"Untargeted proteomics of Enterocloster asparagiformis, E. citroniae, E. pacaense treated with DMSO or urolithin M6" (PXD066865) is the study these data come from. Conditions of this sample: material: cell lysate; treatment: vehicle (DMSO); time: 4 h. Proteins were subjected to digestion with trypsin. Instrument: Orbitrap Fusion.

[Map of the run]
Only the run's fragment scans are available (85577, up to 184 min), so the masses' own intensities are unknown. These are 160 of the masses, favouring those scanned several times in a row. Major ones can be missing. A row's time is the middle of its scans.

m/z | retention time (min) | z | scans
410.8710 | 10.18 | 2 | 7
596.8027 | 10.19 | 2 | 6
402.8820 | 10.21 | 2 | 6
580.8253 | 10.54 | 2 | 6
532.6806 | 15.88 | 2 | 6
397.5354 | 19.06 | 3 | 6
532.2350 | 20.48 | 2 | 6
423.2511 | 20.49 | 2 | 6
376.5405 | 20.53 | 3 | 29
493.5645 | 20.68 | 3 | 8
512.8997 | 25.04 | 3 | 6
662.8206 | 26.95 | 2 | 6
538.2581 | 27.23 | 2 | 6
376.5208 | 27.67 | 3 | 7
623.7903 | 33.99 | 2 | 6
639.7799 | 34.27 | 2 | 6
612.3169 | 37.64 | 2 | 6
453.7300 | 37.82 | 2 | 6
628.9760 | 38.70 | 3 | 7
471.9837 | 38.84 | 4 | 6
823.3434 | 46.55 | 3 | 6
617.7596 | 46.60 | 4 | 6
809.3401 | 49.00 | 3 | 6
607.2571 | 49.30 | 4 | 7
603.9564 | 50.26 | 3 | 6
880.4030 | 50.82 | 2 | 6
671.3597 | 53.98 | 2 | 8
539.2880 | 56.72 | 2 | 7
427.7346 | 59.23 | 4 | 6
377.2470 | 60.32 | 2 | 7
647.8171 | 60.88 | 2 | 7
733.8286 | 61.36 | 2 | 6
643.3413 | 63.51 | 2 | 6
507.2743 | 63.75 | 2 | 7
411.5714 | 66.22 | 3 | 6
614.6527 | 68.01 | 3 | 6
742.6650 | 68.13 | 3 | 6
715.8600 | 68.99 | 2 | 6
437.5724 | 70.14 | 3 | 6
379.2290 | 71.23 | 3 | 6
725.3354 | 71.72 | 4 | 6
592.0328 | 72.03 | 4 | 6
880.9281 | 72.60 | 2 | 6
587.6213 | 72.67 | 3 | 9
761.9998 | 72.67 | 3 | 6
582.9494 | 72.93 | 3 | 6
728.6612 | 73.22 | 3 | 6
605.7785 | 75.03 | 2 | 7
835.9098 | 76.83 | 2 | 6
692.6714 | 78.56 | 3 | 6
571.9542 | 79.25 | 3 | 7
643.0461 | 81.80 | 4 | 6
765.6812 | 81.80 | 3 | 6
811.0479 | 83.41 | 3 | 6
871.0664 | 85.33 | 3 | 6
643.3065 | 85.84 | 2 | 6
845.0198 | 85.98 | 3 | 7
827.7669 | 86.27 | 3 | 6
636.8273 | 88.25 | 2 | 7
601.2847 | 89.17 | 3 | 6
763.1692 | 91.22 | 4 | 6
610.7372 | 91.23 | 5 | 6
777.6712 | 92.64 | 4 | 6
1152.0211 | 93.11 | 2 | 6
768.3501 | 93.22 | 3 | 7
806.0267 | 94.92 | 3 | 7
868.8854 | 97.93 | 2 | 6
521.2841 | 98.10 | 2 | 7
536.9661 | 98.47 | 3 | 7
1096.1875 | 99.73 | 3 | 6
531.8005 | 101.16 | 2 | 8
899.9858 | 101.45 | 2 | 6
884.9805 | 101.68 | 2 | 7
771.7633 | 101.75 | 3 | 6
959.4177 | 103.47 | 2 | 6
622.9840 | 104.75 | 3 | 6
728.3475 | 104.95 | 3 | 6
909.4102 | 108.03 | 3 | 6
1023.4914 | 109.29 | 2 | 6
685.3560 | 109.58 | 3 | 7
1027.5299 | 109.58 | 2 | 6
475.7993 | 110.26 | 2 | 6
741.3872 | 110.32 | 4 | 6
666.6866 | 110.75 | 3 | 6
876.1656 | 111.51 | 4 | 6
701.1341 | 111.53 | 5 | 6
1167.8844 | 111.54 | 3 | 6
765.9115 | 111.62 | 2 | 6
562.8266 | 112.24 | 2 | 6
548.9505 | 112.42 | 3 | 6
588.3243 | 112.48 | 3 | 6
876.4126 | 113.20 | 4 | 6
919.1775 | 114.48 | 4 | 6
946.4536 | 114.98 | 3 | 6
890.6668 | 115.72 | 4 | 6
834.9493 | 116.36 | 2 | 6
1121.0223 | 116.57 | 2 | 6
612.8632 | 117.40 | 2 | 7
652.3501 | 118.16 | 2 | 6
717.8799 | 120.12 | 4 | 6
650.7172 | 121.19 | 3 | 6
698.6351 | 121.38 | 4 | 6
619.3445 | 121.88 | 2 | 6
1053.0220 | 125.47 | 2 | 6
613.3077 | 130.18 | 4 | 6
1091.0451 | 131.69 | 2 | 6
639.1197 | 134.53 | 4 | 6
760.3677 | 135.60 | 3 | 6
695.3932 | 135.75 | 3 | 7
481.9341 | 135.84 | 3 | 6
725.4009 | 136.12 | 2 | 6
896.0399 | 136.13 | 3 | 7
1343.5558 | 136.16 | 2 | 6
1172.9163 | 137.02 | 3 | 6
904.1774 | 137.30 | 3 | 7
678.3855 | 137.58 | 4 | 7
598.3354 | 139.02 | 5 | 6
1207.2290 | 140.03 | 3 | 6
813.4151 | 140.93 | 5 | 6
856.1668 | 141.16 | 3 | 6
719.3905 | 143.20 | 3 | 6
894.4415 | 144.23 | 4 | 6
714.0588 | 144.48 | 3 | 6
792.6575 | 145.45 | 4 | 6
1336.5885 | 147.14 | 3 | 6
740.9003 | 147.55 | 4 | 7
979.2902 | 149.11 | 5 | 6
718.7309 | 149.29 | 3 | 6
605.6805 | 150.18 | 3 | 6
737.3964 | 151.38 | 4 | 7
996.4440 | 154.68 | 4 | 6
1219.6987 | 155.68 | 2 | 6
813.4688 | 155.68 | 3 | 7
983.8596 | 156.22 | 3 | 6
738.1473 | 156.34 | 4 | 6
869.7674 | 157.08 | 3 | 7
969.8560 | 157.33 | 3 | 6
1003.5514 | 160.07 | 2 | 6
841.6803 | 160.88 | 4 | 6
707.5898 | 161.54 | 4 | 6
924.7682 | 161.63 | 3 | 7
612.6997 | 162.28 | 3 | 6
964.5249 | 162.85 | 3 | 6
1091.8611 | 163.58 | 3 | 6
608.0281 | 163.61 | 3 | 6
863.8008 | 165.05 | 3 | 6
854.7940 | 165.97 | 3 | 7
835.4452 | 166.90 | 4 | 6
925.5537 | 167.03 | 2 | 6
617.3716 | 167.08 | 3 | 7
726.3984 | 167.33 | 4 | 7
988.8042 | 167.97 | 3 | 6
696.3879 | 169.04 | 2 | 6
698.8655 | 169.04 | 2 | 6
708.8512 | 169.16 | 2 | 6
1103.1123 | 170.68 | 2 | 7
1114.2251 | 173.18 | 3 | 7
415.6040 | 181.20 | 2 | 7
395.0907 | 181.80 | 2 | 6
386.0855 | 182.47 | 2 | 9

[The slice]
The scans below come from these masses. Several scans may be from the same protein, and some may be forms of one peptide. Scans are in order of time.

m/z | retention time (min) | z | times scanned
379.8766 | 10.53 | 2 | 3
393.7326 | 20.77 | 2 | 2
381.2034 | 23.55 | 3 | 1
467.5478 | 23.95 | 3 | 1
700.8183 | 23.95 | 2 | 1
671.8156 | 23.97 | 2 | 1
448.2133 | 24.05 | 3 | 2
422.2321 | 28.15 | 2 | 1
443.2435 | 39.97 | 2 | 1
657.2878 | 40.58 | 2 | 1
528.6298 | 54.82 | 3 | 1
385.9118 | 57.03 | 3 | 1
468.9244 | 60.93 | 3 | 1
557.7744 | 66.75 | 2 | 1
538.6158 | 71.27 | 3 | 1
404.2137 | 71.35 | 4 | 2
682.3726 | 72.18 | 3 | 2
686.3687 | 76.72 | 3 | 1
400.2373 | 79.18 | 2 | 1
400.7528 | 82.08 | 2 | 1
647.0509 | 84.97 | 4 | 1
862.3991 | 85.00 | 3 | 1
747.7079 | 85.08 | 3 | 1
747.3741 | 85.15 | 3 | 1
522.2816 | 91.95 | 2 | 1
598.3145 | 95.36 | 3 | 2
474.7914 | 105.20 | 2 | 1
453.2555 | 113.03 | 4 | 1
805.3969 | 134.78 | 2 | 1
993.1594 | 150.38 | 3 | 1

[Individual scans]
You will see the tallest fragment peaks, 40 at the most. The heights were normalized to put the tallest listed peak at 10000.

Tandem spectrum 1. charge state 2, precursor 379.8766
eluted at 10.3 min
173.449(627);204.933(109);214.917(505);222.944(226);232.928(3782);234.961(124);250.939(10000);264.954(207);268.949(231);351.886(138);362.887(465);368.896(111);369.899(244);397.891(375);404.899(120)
Annotation: none
Ranked matches: no peptide assigned

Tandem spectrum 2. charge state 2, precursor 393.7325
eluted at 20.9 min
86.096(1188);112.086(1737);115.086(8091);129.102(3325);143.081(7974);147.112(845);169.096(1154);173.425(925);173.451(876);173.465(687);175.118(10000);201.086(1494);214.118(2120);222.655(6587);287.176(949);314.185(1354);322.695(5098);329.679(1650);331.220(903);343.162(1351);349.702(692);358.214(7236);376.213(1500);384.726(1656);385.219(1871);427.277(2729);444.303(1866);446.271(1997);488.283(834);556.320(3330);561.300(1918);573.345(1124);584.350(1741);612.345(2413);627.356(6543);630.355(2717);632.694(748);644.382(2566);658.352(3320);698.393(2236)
Annotation: 175.118 is y1, 331.220 is y2, 444.303 is y3, 573.345 is y4, 287.176 is y4++, 644.382 is y5, 322.695 is y5++, 358.214 is y6++, 143.081 is b2, 214.118 is b3, 343.162 is b4, 612.345 is b6, 427.277 is y3-NH3, 556.320 is y4-NH3, 627.356 is y5-NH3, 314.185 is y5-NH3++, 698.393 is y6-NH3, 349.702 is y6-NH3++, 115.086 is a2, 584.350 is a6, 384.726 is parent-H2O++, 385.219 is parent-NH3++, 201.086 is int. AE, 86.096 is imm. L/I, 112.086 is imm. R-NH3
Ranked matches:
1) AAAEIRR (prob. 99%)

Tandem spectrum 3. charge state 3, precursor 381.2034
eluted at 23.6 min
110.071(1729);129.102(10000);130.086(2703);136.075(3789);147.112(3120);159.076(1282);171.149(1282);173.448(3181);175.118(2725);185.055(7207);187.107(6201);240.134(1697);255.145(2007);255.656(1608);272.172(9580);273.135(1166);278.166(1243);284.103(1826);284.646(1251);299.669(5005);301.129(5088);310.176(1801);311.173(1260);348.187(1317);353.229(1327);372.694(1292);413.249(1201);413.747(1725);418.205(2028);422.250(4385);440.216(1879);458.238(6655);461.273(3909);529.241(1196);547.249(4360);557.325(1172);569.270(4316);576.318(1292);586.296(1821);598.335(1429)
Annotation: 175.118 is y1, 272.172 is y2, 458.238 is y4, 586.296 is y5, 255.145 is y2-NH3, 569.270 is y5-NH3, 284.646 is y5-H2O++, 240.134 is b2-NH3, 311.173 is b3-NH3, 440.216 is b4-NH3
Ranked matches:
1) QKAEVQGEPR (prob. 90%)

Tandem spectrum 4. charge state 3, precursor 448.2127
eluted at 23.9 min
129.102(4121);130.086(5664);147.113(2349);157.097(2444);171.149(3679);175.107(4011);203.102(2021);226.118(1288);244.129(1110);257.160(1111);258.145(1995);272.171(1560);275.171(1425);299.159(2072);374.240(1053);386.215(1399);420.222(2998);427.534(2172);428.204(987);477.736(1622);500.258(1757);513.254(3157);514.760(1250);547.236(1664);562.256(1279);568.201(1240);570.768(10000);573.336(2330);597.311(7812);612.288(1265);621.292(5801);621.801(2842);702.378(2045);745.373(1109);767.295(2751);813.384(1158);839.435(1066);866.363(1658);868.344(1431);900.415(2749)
Annotation: 147.113 is y1, 275.171 is y2, 374.240 is y3, 573.336 is y5, 702.378 is y6, 839.435 is y7, 420.222 is y7++, 477.736 is y8++, 513.254 is y9++, 570.768 is y10++, 621.292 is y11++, 203.102 is b2, 129.102 is y1-H2O, 130.086 is y1-NH3, 257.160 is y2-H2O, 258.145 is y2-NH3, 562.256 is y10-NH3++, 612.288 is y11-H2O++, 175.107 is a2
Ranked matches:
1) TTDADHEAQVQK (prob. 99%)
Likely also present: VVDKSTDPNNPR, 3+, precursor 447.90. Ions: 272.171 is y2, 386.215 is y3, 500.258 is y4, 597.311 is y5, 745.373 is b7, 813.384 is y7, 900.415 is y8

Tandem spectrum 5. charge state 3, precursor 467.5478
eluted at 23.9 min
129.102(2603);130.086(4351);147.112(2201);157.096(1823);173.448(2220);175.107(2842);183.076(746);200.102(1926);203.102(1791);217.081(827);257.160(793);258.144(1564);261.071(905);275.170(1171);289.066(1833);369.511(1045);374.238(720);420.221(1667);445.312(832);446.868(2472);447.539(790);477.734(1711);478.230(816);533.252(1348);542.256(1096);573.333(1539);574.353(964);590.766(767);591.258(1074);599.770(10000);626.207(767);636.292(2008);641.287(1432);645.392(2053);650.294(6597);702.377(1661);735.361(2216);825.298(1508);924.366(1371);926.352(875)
Annotation: 147.112 is y1, 275.170 is y2, 374.238 is y3, 573.333 is y5, 702.377 is y6, 420.221 is y7++, 477.734 is y8++, 542.256 is y9++, 599.770 is y10++, 650.294 is y11++, 203.102 is b2, 129.102 is y1-H2O, 130.086 is y1-NH3, 257.160 is y2-H2O, 258.144 is y2-NH3, 533.252 is y9-H2O++, 590.766 is y10-H2O++, 591.258 is y10-NH3++, 641.287 is y11-H2O++, 175.107 is a2, 200.102 is int. AQ, 217.081 is int. TD
Ranked matches:
1) TTDEDHEAQVQK (prob. 99%)

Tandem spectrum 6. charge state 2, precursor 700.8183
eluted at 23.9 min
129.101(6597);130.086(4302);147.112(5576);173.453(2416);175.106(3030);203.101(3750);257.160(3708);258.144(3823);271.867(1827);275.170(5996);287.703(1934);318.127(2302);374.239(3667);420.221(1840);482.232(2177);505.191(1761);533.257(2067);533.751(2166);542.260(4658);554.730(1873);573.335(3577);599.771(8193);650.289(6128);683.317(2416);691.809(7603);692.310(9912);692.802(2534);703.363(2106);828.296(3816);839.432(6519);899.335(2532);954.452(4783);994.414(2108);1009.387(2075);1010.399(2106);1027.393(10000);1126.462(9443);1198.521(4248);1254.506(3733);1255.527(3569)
Same neutral mass as scan 5, in a different charge state and at about the same time. Shared peaks include that scan's y1, y2, y3, y5, y7++, y9++, y10++ and y11++.
Annotation: 147.112 is y1, 275.170 is y2, 374.239 is y3, 573.335 is y5, 839.432 is y7, 420.221 is y7++, 954.452 is y8, 542.260 is y9++, 1198.521 is y10, 599.771 is y10++, 650.289 is y11++, 203.101 is b2, 318.127 is b3, 828.296 is b7, 899.335 is b8, 1027.393 is b9, 1126.462 is b10, 1254.506 is b11, 129.101 is y1-H2O, 130.086 is y1-NH3, 257.160 is y2-H2O, 258.144 is y2-NH3, 533.257 is y9-H2O++, 533.751 is y9-NH3++, 1009.387 is b9-H2O, 505.191 is b9-H2O++, 554.730 is b10-H2O++, 175.106 is a2, 691.809 is parent-H2O++, 692.310 is parent-NH3++, 1010.399 is b9-H2O isotope
Ranked matches:
1) TTDEDHEAQVQK (prob. 99%)

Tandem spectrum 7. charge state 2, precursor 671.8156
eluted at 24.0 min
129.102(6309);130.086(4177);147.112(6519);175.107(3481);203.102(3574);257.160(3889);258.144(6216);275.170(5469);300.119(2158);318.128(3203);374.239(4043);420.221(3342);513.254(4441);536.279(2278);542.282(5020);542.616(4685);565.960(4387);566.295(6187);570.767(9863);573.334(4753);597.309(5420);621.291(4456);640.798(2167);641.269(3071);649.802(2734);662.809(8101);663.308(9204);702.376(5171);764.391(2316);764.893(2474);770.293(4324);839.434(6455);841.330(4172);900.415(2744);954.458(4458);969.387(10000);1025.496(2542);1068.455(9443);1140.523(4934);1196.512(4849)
The same neutral mass as scan 4, at another charge and at about the same time. The peaks in common include scan 4's y3, y5, y6, y7, y7++, y9++, y10++ and y11++.
Annotation: 147.112 is y1, 275.170 is y2, 374.239 is y3, 573.334 is y5, 702.376 is y6, 839.434 is y7, 420.221 is y7++, 954.458 is y8, 1025.496 is y9, 513.254 is y9++, 1140.523 is y10, 570.767 is y10++, 621.291 is y11++, 203.102 is b2, 318.128 is b3, 770.293 is b7, 841.330 is b8, 969.387 is b9, 1068.455 is b10, 1196.512 is b11, 129.102 is y1-H2O, 130.086 is y1-NH3, 257.160 is y2-H2O, 258.144 is y2-NH3, 300.119 is b3-H2O, 175.107 is a2, 662.809 is parent-H2O++, 663.308 is parent-H2O++ isotope
Ranked matches:
1) TTDADHEAQVQK (prob. 99%)

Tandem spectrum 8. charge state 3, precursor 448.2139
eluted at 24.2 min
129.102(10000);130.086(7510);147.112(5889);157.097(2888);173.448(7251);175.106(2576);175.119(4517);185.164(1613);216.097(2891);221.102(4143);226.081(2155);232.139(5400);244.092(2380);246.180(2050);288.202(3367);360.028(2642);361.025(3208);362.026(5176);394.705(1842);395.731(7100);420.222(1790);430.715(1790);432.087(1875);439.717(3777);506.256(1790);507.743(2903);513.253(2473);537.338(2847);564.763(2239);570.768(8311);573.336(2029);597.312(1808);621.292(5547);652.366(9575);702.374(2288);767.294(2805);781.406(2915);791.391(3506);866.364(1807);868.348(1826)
The same neutral mass as scan 7, in a different charge state and at about the same time. The peaks in common include that scan's y1, y5, y6, y7++, y9++, y10++ and y11++.
Annotation: 147.112 is y1, 573.336 is y5, 702.374 is y6, 420.222 is y7++, 513.253 is y9++, 570.768 is y10++, 621.292 is y11++, 129.102 is y1-H2O, 130.086 is y1-NH3, 175.106 is a2
Ranked matches:
1) TTDADHEAQVQK (prob. 99%)

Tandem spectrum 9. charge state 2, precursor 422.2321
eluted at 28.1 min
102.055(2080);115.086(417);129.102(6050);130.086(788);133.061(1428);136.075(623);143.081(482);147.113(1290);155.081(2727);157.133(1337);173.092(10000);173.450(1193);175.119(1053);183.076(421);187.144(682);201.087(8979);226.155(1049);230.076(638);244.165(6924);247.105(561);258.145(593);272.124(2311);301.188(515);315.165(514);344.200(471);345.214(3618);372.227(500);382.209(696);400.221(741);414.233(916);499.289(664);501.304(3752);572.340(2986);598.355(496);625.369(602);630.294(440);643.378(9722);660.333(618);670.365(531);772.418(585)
Annotation: 147.113 is y1, 244.165 is y2, 345.214 is y3, 501.304 is y5, 572.340 is y6, 643.378 is y7, 772.418 is y8, 201.087 is b2, 272.124 is b3, 129.102 is y1-H2O, 130.086 is y1-NH3, 226.155 is y2-H2O, 625.369 is y7-H2O, 183.076 is b2-H2O, 173.092 is a2, 115.086 is int. AA-CO, 143.081 is int. AA, 258.145 is int. GVT, 102.055 is imm. E
Ranked matches:
1) AEAAGVTPK (prob. 99%)

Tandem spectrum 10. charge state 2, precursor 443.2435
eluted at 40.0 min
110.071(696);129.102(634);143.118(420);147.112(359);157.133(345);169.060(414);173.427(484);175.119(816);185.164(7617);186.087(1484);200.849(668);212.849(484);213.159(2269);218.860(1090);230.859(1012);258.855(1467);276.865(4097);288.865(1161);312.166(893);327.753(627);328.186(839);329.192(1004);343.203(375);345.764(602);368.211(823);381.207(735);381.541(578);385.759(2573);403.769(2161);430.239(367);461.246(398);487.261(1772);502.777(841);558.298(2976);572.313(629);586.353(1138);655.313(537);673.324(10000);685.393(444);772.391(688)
Annotation: 175.119 is y1, 329.192 is y3, 430.239 is y4, 487.261 is y5, 558.298 is y6, 673.324 is y7, 772.391 is y8, 213.159 is b2, 328.186 is b3, 312.166 is y3-NH3, 655.313 is y7-H2O, 185.164 is a2
Ranked matches:
1) LVDAGTPGR (prob. 99%)

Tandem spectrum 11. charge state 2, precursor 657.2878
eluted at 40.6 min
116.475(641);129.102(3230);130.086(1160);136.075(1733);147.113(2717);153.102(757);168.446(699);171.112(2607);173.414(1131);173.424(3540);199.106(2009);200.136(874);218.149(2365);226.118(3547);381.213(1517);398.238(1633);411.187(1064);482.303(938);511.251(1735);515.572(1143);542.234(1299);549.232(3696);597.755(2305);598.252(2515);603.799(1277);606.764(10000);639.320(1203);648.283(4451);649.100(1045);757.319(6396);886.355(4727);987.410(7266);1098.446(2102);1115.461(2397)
Annotation: 147.113 is y1, 218.149 is y2, 381.213 is y3, 542.234 is y4, 757.319 is y7, 886.355 is y8, 987.410 is y9, 1115.461 is y10, 606.764 is y11++, 199.106 is b2, 129.102 is y1-H2O, 130.086 is y1-NH3, 1098.446 is y10-NH3, 549.232 is y10-H2O++, 597.755 is y11-H2O++, 598.252 is y11-NH3++, 411.187 is b4-NH3, 171.112 is a2, 648.283 is parent-H2O++, 226.118 is int. PQ, 136.075 is imm. Y
Ranked matches:
1) TPQTEGGTC[+58.0055]YAK (prob. 90%)

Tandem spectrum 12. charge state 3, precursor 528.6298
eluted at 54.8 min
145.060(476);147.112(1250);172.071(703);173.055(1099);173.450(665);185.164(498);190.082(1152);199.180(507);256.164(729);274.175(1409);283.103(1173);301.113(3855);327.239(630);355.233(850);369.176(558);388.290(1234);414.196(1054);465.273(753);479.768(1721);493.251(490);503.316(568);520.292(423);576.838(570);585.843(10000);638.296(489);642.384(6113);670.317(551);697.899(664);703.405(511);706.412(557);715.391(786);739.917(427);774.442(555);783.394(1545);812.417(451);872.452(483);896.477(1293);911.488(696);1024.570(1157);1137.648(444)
Annotation: none
Ranked matches: unassigned

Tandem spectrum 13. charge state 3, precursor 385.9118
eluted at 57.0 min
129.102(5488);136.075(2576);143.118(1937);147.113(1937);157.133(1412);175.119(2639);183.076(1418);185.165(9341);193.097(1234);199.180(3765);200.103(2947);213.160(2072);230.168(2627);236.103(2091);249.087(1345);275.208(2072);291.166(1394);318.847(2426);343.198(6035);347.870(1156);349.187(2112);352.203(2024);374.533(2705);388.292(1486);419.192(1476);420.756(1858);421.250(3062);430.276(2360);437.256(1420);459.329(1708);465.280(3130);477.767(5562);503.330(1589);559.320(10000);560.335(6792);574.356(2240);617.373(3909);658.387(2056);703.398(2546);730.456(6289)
Annotation: 175.119 is y1, 503.330 is y4, 617.373 is y5, 730.456 is y6, 465.280 is y8++, 420.756 is y7-H2O++, 421.250 is y7-NH3++, 199.180 is a2
Ranked matches:
1) ILAQLNTVKR (prob. 99%)
Likely also present: NPAGIEDALKK, 3+, precursor 385.88. Ions: 147.113 is y1, 275.208 is y2, 388.292 is y3, 459.329 is y4, 574.356 is y5, 703.398 is y6

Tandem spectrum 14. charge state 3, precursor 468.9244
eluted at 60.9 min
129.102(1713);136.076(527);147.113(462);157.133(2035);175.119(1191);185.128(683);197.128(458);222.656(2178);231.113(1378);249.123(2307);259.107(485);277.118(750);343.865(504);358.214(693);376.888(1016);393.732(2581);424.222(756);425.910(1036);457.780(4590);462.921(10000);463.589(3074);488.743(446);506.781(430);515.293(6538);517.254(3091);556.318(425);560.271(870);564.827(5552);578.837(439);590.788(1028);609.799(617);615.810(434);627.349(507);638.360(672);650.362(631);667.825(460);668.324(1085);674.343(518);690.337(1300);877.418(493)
Annotation: 175.119 is y1, 222.656 is y3++, 358.214 is y6++, 393.732 is y7++, 457.780 is y8++, 515.293 is y9++, 343.865 is y9+++, 564.827 is y10++, 376.888 is y10+++, 638.360 is y11++, 425.910 is y11+++, 277.118 is b2, 556.318 is y4-NH3, 506.781 is y9-NH3++, 259.107 is b2-H2O, 249.123 is a2, 462.921 is parent-H2O+++
Ranked matches:
1) EFVDKAAAEIRR (prob. 99%)

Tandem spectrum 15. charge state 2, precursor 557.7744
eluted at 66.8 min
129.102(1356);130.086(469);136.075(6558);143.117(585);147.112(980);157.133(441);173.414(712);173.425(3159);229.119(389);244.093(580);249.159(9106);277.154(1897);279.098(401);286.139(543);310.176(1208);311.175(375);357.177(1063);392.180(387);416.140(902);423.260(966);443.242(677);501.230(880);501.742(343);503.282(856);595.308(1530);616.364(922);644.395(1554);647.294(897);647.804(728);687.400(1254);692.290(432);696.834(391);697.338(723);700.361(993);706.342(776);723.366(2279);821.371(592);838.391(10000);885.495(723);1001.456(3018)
Annotation: 147.112 is y1, 310.176 is y2, 423.260 is y3, 595.308 is y5, 723.366 is y6, 838.391 is y7, 1001.456 is y8, 501.230 is y8++, 277.154 is b2, 392.180 is b3, 692.290 is b6, 129.102 is y1-H2O, 130.086 is y1-NH3, 706.342 is y6-NH3, 821.371 is y7-NH3, 249.159 is a2, 229.119 is int. DI, 244.093 is int. DQ, 279.098 is int. YD, 286.139 is int. GDI, 416.140 is int. DQGD, 136.075 is imm. Y
Ranked matches:
1) LYDQGDIYK (prob. 99%)

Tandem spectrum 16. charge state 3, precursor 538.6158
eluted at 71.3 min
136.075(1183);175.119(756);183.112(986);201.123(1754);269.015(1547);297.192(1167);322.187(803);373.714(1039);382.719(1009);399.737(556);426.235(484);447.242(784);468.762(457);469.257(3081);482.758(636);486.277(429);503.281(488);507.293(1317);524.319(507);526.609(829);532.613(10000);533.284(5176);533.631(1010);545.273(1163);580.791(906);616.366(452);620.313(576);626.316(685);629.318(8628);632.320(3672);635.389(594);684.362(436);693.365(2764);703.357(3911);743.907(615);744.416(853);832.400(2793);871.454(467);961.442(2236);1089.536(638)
Annotation: 175.119 is y1, 322.187 is y2, 469.257 is y3, 632.320 is y4, 703.357 is y5, 832.400 is y6, 961.442 is y7, 1089.536 is y8, 545.273 is y8++, 580.791 is y9++, 629.318 is y10++, 693.365 is y11++, 620.313 is y10-H2O++, 684.362 is y11-H2O++, 507.293 is b5-H2O, 635.389 is b6-H2O, 382.719 is b7-H2O++, 447.242 is b8-H2O++, 482.758 is b9-H2O++, 201.123 is a2, 532.613 is parent-H2O+++, 297.192 is int. KPA, 426.235 is int. PAKE, 626.316 is int. PAKEEA, 136.075 is imm. Y
Ranked matches:
1) EVKPAKEEAYFFR (prob. 99%)

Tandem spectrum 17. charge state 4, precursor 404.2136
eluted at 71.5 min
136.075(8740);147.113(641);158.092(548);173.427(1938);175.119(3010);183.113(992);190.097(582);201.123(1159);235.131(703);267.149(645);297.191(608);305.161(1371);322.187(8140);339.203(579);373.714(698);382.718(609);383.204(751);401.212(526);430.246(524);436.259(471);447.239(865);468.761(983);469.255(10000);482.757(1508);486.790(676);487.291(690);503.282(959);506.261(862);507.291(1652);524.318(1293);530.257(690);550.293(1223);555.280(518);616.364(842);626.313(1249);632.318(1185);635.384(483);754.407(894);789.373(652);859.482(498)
The same neutral mass as scan 16, at another charge and at about the same time. Recurring here: that scan's y1, y2, y3 and y4.
Annotation: 175.119 is y1, 322.187 is y2, 469.255 is y3, 235.131 is y3++, 632.318 is y4, 158.092 is y1-NH3, 305.161 is y2-NH3, 339.203 is b3-H2O, 436.259 is b4-H2O, 507.291 is b5-H2O, 635.384 is b6-H2O, 382.718 is b7-H2O++, 447.239 is b8-H2O++, 482.757 is b9-H2O++, 201.123 is a2, 297.191 is int. KPA, 555.280 is int. PAKEE, 626.313 is int. PAKEEA, 136.075 is imm. Y
Ranked matches:
1) EVKPAKEEAYFFR (prob. 90%)

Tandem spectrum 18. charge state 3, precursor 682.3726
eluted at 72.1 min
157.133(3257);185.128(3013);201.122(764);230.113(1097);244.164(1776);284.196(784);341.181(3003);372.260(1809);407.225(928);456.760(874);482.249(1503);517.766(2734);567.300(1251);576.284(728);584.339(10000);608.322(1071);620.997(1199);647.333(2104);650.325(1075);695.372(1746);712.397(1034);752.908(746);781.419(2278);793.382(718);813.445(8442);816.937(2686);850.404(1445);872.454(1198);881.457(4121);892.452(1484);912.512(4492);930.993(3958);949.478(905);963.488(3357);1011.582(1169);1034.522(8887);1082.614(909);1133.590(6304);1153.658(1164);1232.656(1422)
Annotation: 244.164 is y2, 372.260 is y3, 584.339 is y5, 712.397 is y6, 813.445 is y7, 407.225 is y7++, 912.512 is y8, 456.760 is y8++, 1011.582 is y9, 1082.614 is y10, 1153.658 is y11, 752.908 is y14++, 781.419 is y15++, 816.937 is y16++, 881.457 is y17++, 930.993 is y18++, 620.997 is y18+++, 185.128 is b2, 284.196 is b3, 793.382 is b8, 892.452 is b9, 963.488 is b10, 482.249 is b10++, 1034.522 is b11, 517.766 is b11++, 1133.590 is b12, 567.300 is b12++, 1232.656 is b13, 695.372 is y6-NH3, 872.454 is y17-H2O++, 157.133 is a2, 201.122 is int. VT, 230.113 is int. TQ, 341.181 is int. PDK
Ranked matches:
1) ALVEAGHDVAAVVTQPDKPK (prob. 99%)

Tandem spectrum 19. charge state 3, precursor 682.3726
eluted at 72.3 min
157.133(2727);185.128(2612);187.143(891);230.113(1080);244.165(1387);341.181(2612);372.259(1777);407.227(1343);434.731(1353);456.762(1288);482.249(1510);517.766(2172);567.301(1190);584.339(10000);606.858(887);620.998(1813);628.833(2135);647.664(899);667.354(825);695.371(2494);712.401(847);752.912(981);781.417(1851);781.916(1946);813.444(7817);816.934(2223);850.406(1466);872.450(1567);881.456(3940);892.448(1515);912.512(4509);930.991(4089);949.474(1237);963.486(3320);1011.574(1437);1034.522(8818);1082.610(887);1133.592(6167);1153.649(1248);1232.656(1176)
Same precursor as scan 18 and at about the same time. Recurring here: scan 18's y10, y11, y14++, y15++, y16++, y17++, y18++ and y18+++.
Annotation: 244.165 is y2, 372.259 is y3, 584.339 is y5, 712.401 is y6, 813.444 is y7, 407.227 is y7++, 912.512 is y8, 456.762 is y8++, 1011.574 is y9, 1082.610 is y10, 1153.649 is y11, 752.912 is y14++, 781.417 is y15++, 816.934 is y16++, 881.456 is y17++, 930.991 is y18++, 620.998 is y18+++, 185.128 is b2, 892.448 is b9, 963.486 is b10, 482.249 is b10++, 1034.522 is b11, 517.766 is b11++, 1133.592 is b12, 567.301 is b12++, 1232.656 is b13, 667.354 is b14++, 695.371 is y6-NH3, 872.450 is y17-H2O++, 157.133 is a2, 230.113 is int. TQ, 341.181 is int. PDK, 781.916 is y15++ isotope
Ranked matches:
1) ALVEAGHDVAAVVTQPDKPK (prob. 99%)

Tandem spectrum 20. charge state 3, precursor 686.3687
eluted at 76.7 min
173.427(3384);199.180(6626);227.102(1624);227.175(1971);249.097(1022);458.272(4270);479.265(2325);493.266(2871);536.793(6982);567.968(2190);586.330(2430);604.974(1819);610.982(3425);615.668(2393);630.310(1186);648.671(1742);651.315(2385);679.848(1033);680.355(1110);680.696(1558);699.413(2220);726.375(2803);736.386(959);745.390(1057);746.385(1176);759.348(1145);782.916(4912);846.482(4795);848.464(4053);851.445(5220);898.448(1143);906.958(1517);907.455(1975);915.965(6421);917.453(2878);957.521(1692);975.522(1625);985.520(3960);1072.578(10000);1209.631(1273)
Annotation: 458.272 is y4, 586.330 is y5, 699.413 is y6, 846.482 is y7, 975.522 is y8, 1072.578 is y9, 536.793 is y9++, 1209.631 is y10, 726.375 is y12++, 782.916 is y13++, 851.445 is y14++, 567.968 is y14+++, 915.965 is y15++, 610.982 is y15+++, 648.671 is y16+++, 227.175 is b2, 848.464 is b7, 985.520 is b8, 493.266 is b8++, 679.848 is b11++, 736.386 is b12++, 957.521 is y8-H2O, 479.265 is y8-H2O++, 906.958 is y15-H2O++, 907.455 is y15-NH3++, 199.180 is a2, 680.696 is parent-NH3+++, 227.102 is int. PE, 680.355 is b11++ isotope
Ranked matches:
1) LIEHINQHPEFIQPVSR (prob. 99%)

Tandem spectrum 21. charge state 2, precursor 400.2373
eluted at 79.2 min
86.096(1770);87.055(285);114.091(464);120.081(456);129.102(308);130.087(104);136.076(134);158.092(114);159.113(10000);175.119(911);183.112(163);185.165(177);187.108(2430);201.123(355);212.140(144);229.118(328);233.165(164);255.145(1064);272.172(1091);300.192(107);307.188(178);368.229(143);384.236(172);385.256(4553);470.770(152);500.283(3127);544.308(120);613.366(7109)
Annotation: 175.119 is y1, 272.172 is y2, 385.256 is y3, 500.283 is y4, 613.366 is y5, 307.188 is y5++, 187.108 is b2, 300.192 is b3, 158.092 is y1-NH3, 255.145 is y2-NH3, 368.229 is y3-NH3, 159.113 is a2, 201.123 is int. LD-CO, 229.118 is int. LD, 86.096 is imm. L/I
Ranked matches:
1) SVLDLPR (prob. 99%)

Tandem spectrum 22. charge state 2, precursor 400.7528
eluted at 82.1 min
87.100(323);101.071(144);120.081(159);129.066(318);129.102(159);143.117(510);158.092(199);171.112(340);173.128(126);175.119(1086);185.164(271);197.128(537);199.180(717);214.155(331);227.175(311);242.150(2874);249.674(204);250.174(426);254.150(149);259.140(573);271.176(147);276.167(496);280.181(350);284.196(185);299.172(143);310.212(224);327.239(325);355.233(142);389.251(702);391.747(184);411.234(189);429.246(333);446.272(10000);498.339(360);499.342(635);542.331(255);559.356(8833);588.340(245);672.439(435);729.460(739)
Annotation: 175.119 is y1, 276.167 is y2, 389.251 is y3, 446.272 is y4, 559.356 is y5, 280.181 is y5++, 672.439 is y6, 729.460 is y7, 129.066 is b2, 242.150 is b3, 355.233 is b4, 158.092 is y1-NH3, 259.140 is y2-NH3, 429.246 is y4-NH3, 542.331 is y5-NH3, 271.176 is y5-H2O++, 101.071 is a2, 214.155 is a3, 327.239 is a4, 391.747 is parent-H2O++, 143.117 is int. GI-CO, 171.112 is int. GI, 199.180 is int. IL-CO, 227.175 is int. IL, 284.196 is int. GIL
Ranked matches:
1) AGILGLTR (prob. 99%)

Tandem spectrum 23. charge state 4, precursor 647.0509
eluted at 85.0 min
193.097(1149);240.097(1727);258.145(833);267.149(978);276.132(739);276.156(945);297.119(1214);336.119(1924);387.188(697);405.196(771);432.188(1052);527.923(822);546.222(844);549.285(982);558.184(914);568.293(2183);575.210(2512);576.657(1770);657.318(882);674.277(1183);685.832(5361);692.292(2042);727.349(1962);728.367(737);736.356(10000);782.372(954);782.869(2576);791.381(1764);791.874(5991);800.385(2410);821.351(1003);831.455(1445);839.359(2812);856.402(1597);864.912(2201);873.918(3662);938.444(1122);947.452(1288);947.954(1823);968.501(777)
Annotation: 276.156 is y2, 405.196 is y3, 831.455 is y7, 549.285 is y9++, 657.318 is y11++, 685.832 is y12++, 736.356 is y13++, 800.385 is y14++, 873.918 is y15++, 947.452 is y16++, 692.292 is b6, 839.359 is b7, 258.145 is y2-H2O, 387.188 is y3-H2O, 727.349 is y13-H2O++, 791.381 is y14-H2O++, 791.874 is y14-NH3++, 864.912 is y15-H2O++, 938.444 is y16-H2O++, 240.097 is b2-H2O, 297.119 is b3-H2O, 575.210 is b5-H2O, 674.277 is b6-H2O, 821.351 is b7-H2O, 276.132 is int. FQ, 336.119 is int. GYD, 947.954 is y16++ isotope
Ranked matches:
1) EQGYDVFFQTGTDEHGQKIEEK (prob. 99%)

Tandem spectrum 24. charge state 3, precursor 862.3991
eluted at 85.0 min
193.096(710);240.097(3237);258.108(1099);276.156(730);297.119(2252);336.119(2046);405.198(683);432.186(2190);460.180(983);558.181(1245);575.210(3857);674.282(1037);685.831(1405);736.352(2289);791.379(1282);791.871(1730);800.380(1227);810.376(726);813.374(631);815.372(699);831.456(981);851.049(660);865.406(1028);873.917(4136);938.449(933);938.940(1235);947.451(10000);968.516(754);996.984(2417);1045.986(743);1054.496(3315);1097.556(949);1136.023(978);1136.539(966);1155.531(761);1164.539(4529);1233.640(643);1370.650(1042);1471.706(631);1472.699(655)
Same neutral mass as scan 23, in a different charge state and at about the same time. Recurring here: that scan's y2, y3, y7, y12++, y13++, y14++, y15++ and y16++.
Annotation: 276.156 is y2, 405.198 is y3, 831.456 is y7, 968.516 is y8, 1097.556 is y9, 1370.650 is y12, 685.831 is y12++, 1471.706 is y13, 736.352 is y13++, 800.380 is y14++, 873.917 is y15++, 947.451 is y16++, 996.984 is y17++, 1054.496 is y18++, 1136.023 is y19++, 1164.539 is y20++, 258.108 is b2, 791.379 is y14-H2O++, 791.871 is y14-NH3++, 865.406 is y15-NH3++, 938.449 is y16-H2O++, 938.940 is y16-NH3++, 1045.986 is y18-NH3++, 240.097 is b2-H2O, 297.119 is b3-H2O, 460.180 is b4-H2O, 575.210 is b5-H2O, 674.282 is b6-H2O, 336.119 is int. GYD, 1472.699 is y13 isotope
Ranked matches:
1) EQGYDVFFQTGTDEHGQKIEEK (prob. 99%)

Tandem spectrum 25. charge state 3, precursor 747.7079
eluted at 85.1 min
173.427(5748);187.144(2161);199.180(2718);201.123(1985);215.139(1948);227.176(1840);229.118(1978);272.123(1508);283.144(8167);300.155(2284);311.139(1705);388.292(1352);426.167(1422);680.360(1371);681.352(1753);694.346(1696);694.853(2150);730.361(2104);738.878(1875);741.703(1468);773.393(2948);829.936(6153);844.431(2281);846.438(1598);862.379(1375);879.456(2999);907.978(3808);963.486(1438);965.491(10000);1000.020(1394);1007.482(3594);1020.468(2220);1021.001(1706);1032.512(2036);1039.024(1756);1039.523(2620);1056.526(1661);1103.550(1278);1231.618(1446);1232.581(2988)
Annotation: 388.292 is y3, 1032.512 is y9, 1103.550 is y10, 1231.618 is y12, 680.360 is y13++, 773.393 is y15++, 829.936 is y16++, 907.978 is y18++, 965.491 is y19++, 1039.024 is y20++, 311.139 is b2, 426.167 is b3, 730.361 is y6-NH3, 283.144 is a2, 741.703 is parent-NH3+++, 201.123 is int. EV-CO, 229.118 is int. EV, 272.123 is int. DGV, 300.155 is int. IAD, 1039.523 is y20++ isotope
Ranked matches:
1) YFDGVIADKGAAGEVDEDLKK picked at isotope +1 (prob. 99%)

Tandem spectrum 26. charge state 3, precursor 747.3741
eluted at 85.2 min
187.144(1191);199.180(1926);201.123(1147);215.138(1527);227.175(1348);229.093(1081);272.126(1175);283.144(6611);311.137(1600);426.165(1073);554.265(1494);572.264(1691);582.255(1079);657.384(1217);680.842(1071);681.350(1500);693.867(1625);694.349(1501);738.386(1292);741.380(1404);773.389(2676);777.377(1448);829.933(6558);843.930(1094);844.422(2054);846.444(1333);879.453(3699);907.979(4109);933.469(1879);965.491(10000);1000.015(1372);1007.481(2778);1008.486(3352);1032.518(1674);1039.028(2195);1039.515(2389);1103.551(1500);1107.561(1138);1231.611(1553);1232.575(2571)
Annotation: 846.444 is y7, 1032.518 is y9, 1103.551 is y10, 1231.611 is y12, 773.389 is y15++, 829.933 is y16++, 879.453 is y17++, 907.979 is y18++, 965.491 is y19++, 1039.028 is y20++, 311.137 is b2, 426.165 is b3, 582.255 is b5, 283.144 is a2, 272.126 is int. DGV
Ranked matches:
1) YFDGVIADKGAAGEVDEDLKK (prob. 99%)

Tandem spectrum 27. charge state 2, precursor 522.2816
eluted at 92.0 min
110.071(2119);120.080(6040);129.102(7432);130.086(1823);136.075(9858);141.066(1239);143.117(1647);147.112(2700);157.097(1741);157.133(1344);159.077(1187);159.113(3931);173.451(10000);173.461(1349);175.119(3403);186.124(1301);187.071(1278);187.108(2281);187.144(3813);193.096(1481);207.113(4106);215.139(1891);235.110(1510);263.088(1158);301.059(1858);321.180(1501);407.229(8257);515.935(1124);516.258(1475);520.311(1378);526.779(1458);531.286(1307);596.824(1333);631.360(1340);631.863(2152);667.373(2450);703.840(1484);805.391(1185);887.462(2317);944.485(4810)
Annotation: 147.112 is y1, 407.229 is y3, 520.311 is y4, 667.373 is y5, 887.462 is y7, 944.485 is y8, 157.097 is b2, 130.086 is y1-NH3, 129.102 is a2, 186.124 is a3, 120.080 is imm. F, 136.075 is imm. Y
Ranked matches:
1) VGGYFIPYK (prob. 99%)

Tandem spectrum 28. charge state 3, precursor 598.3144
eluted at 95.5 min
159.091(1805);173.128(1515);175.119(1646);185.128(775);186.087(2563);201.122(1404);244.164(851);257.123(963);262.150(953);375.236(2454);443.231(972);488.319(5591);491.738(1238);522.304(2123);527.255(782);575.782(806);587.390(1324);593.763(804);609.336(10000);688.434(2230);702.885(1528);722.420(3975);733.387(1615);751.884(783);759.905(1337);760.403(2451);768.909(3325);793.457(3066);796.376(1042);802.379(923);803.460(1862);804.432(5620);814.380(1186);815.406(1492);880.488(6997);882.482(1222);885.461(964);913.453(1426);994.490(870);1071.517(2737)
Annotation: 175.119 is y1, 522.304 is y4, 609.336 is y5, 722.420 is y6, 793.457 is y7, 880.488 is y8, 733.387 is y13++, 768.909 is y14++, 804.432 is y15++, 186.087 is b2, 257.123 is b3, 814.380 is b8, 913.453 is b9, 1071.517 is b11, 759.905 is y14-H2O++, 760.403 is y14-NH3++, 796.376 is b8-H2O, 491.738 is b10-H2O++, 527.255 is b11-H2O++, 173.128 is int. IS-CO, 185.128 is int. AI, 201.122 is int. IS
Ranked matches:
1) ANAADRQSVSAISSIFR (prob. 99%)

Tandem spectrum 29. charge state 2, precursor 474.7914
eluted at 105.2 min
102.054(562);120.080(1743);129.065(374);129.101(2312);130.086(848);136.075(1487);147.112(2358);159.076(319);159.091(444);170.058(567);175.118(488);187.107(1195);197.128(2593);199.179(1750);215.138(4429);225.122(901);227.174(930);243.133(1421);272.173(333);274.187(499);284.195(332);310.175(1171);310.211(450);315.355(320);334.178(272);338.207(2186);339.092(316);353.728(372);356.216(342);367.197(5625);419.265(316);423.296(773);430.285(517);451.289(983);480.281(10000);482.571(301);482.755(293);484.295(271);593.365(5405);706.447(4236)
Annotation: 147.112 is y1, 310.175 is y2, 367.197 is y3, 480.281 is y4, 593.365 is y5, 706.447 is y6, 353.728 is y6++, 243.133 is b2, 356.216 is b3, 129.101 is y1-H2O, 130.086 is y1-NH3, 225.122 is b2-H2O, 338.207 is b3-H2O, 451.289 is b4-H2O, 102.054 is a1, 215.138 is a2, 199.179 is int. LL-CO, 227.174 is int. LL, 284.195 is int. ILG, 334.178 is int. LGY, 136.075 is imm. Y
Ranked matches:
1) ELLILGYK (prob. 99%)

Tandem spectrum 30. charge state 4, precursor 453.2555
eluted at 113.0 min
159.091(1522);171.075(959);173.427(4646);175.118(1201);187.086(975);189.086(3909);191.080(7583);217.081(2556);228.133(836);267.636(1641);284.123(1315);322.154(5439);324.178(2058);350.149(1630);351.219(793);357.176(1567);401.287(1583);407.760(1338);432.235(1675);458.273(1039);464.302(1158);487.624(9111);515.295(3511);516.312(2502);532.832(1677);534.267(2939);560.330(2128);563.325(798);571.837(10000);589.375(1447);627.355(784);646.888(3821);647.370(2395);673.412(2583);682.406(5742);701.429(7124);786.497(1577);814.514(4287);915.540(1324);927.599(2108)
Annotation: 175.118 is y1, 401.287 is y3, 516.312 is y4, 701.429 is y6, 351.219 is y6++, 814.514 is y7, 407.760 is y7++, 927.599 is y8, 464.302 is y8++, 532.832 is y9++, 589.375 is y10++, 646.888 is y11++, 682.406 is y12++, 487.624 is y13+++, 350.149 is b2, 432.235 is b11+++, 322.154 is a2, 284.123 is int. PAD, 534.267 is int. PADLH, 159.091 is imm. W
Ranked matches:
1) YWPADLHLIGKDIIR (prob. 99%)

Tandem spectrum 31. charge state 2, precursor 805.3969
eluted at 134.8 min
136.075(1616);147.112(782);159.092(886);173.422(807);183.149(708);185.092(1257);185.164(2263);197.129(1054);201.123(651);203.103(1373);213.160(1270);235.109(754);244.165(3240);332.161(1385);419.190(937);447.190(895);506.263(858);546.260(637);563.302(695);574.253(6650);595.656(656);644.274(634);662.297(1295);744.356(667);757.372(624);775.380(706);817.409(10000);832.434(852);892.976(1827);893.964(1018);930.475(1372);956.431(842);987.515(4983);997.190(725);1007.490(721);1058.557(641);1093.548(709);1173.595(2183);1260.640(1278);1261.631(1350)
Annotation: 147.112 is y1, 244.165 is y2, 506.263 is y4, 817.409 is y7, 987.515 is y9, 1173.595 is y10, 1260.640 is y11, 203.103 is b2, 185.092 is b2-H2O, 332.161 is b3-H2O, 419.190 is b4-H2O, 662.297 is b6-H2O, 775.380 is b7-H2O, 197.129 is int. PV, 235.109 is int. FS, 574.253 is int. PVDFD, 159.092 is imm. W
Ranked matches:
1) TTFSWGIPVDFDPK (prob. 99%)

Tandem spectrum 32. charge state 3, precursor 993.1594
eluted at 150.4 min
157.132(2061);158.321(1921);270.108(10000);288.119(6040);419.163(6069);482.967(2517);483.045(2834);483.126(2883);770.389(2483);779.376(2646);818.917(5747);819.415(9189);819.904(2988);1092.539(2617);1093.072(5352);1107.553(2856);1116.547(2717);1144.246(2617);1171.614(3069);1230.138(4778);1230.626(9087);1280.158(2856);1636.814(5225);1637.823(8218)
Annotation: none
Ranked matches: unassigned

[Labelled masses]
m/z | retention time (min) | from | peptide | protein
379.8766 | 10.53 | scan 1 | unknown | -
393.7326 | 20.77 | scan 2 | AAAEIRR | metG
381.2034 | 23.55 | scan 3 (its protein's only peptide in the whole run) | QKAEVQGEPR | glf (rests on one peptide)
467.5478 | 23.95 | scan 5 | TTDEDHEAQVQK | metG
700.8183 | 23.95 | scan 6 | TTDEDHEAQVQK | metG
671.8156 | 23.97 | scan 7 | TTDADHEAQVQK | a variant or close relative of metG
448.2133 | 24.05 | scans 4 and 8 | TTDADHEAQVQK | a variant or close relative of metG
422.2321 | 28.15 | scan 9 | AEAAGVTPK | metG
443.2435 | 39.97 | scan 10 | LVDAGTPGR | NAD(P)-dependent dehydrogenase (Short-subunit alcohol dehydrogenase family) (A0ABV2FYT7)
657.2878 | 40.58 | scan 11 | TPQTEGGTC[+58.0055]YAK | fmt
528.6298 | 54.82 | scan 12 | unknown | -
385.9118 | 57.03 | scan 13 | ILAQLNTVKR | a variant or close relative of metG
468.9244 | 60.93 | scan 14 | EFVDKAAAEIRR | metG
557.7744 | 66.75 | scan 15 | LYDQGDIYK | metG
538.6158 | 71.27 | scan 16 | EVKPAKEEAYFFR | metG
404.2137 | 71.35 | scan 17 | EVKPAKEEAYFFR | metG
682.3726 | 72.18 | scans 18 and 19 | ALVEAGHDVAAVVTQPDKPK | fmt
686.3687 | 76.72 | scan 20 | LIEHINQHPEFIQPVSR | a variant or close relative of metG
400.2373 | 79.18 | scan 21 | SVLDLPR | fmt
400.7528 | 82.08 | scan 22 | AGILGLTR | NAD(P)-dependent dehydrogenase (Short-subunit alcohol dehydrogenase family) (A0ABV2FYT7)
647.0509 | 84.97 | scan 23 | EQGYDVFFQTGTDEHGQKIEEK | metG
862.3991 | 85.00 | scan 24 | EQGYDVFFQTGTDEHGQKIEEK | metG
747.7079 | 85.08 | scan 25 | YFDGVIADKGAAGEVDEDLKK picked at isotope +1 | a variant or close relative of metG
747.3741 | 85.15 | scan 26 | YFDGVIADKGAAGEVDEDLKK | a variant or close relative of metG
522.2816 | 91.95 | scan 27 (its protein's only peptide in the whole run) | VGGYFIPYK | rsmG (rests on one peptide)
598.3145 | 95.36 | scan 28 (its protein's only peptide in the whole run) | ANAADRQSVSAISSIFR | ilvN (rests on one peptide)
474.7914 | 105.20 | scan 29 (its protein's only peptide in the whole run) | ELLILGYK | Glycosyltransferase family 2 protein (A0ABV1D8X8) (rests on one peptide)
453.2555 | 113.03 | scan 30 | YWPADLHLIGKDIIR | a variant or close relative of metG
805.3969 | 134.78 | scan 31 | TTFSWGIPVDFDPK | a variant or close relative of metG
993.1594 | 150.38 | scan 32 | unknown | -

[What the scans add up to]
- Scans 2, 4, 5, 6, 7, 8, 9, 13, 14, 15, 16, 17, 20, 23, 24, 25, 26, 30 and 31: 13 peptides of Methionine--tRNA ligase (metG, A0ABV2FWE5, Enterocloster citroniae) or of its close relatives.
- Scans 10 and 22: 2 peptides of NAD(P)-dependent dehydrogenase (Short-subunit alcohol dehydrogenase family) (ABID13_002844, A0ABV2FYT7, Enterocloster citroniae). These scans cover residues 134-142 and 166-173 of its 262 residues.
- Scans 11, 18, 19 and 21: 3 peptides of Methionyl-tRNA formyltransferase (fmt, A0ABV2G5M5, Enterocloster citroniae). These scans cover residues 18-37, 94-100 and 191-202 of its 325 residues.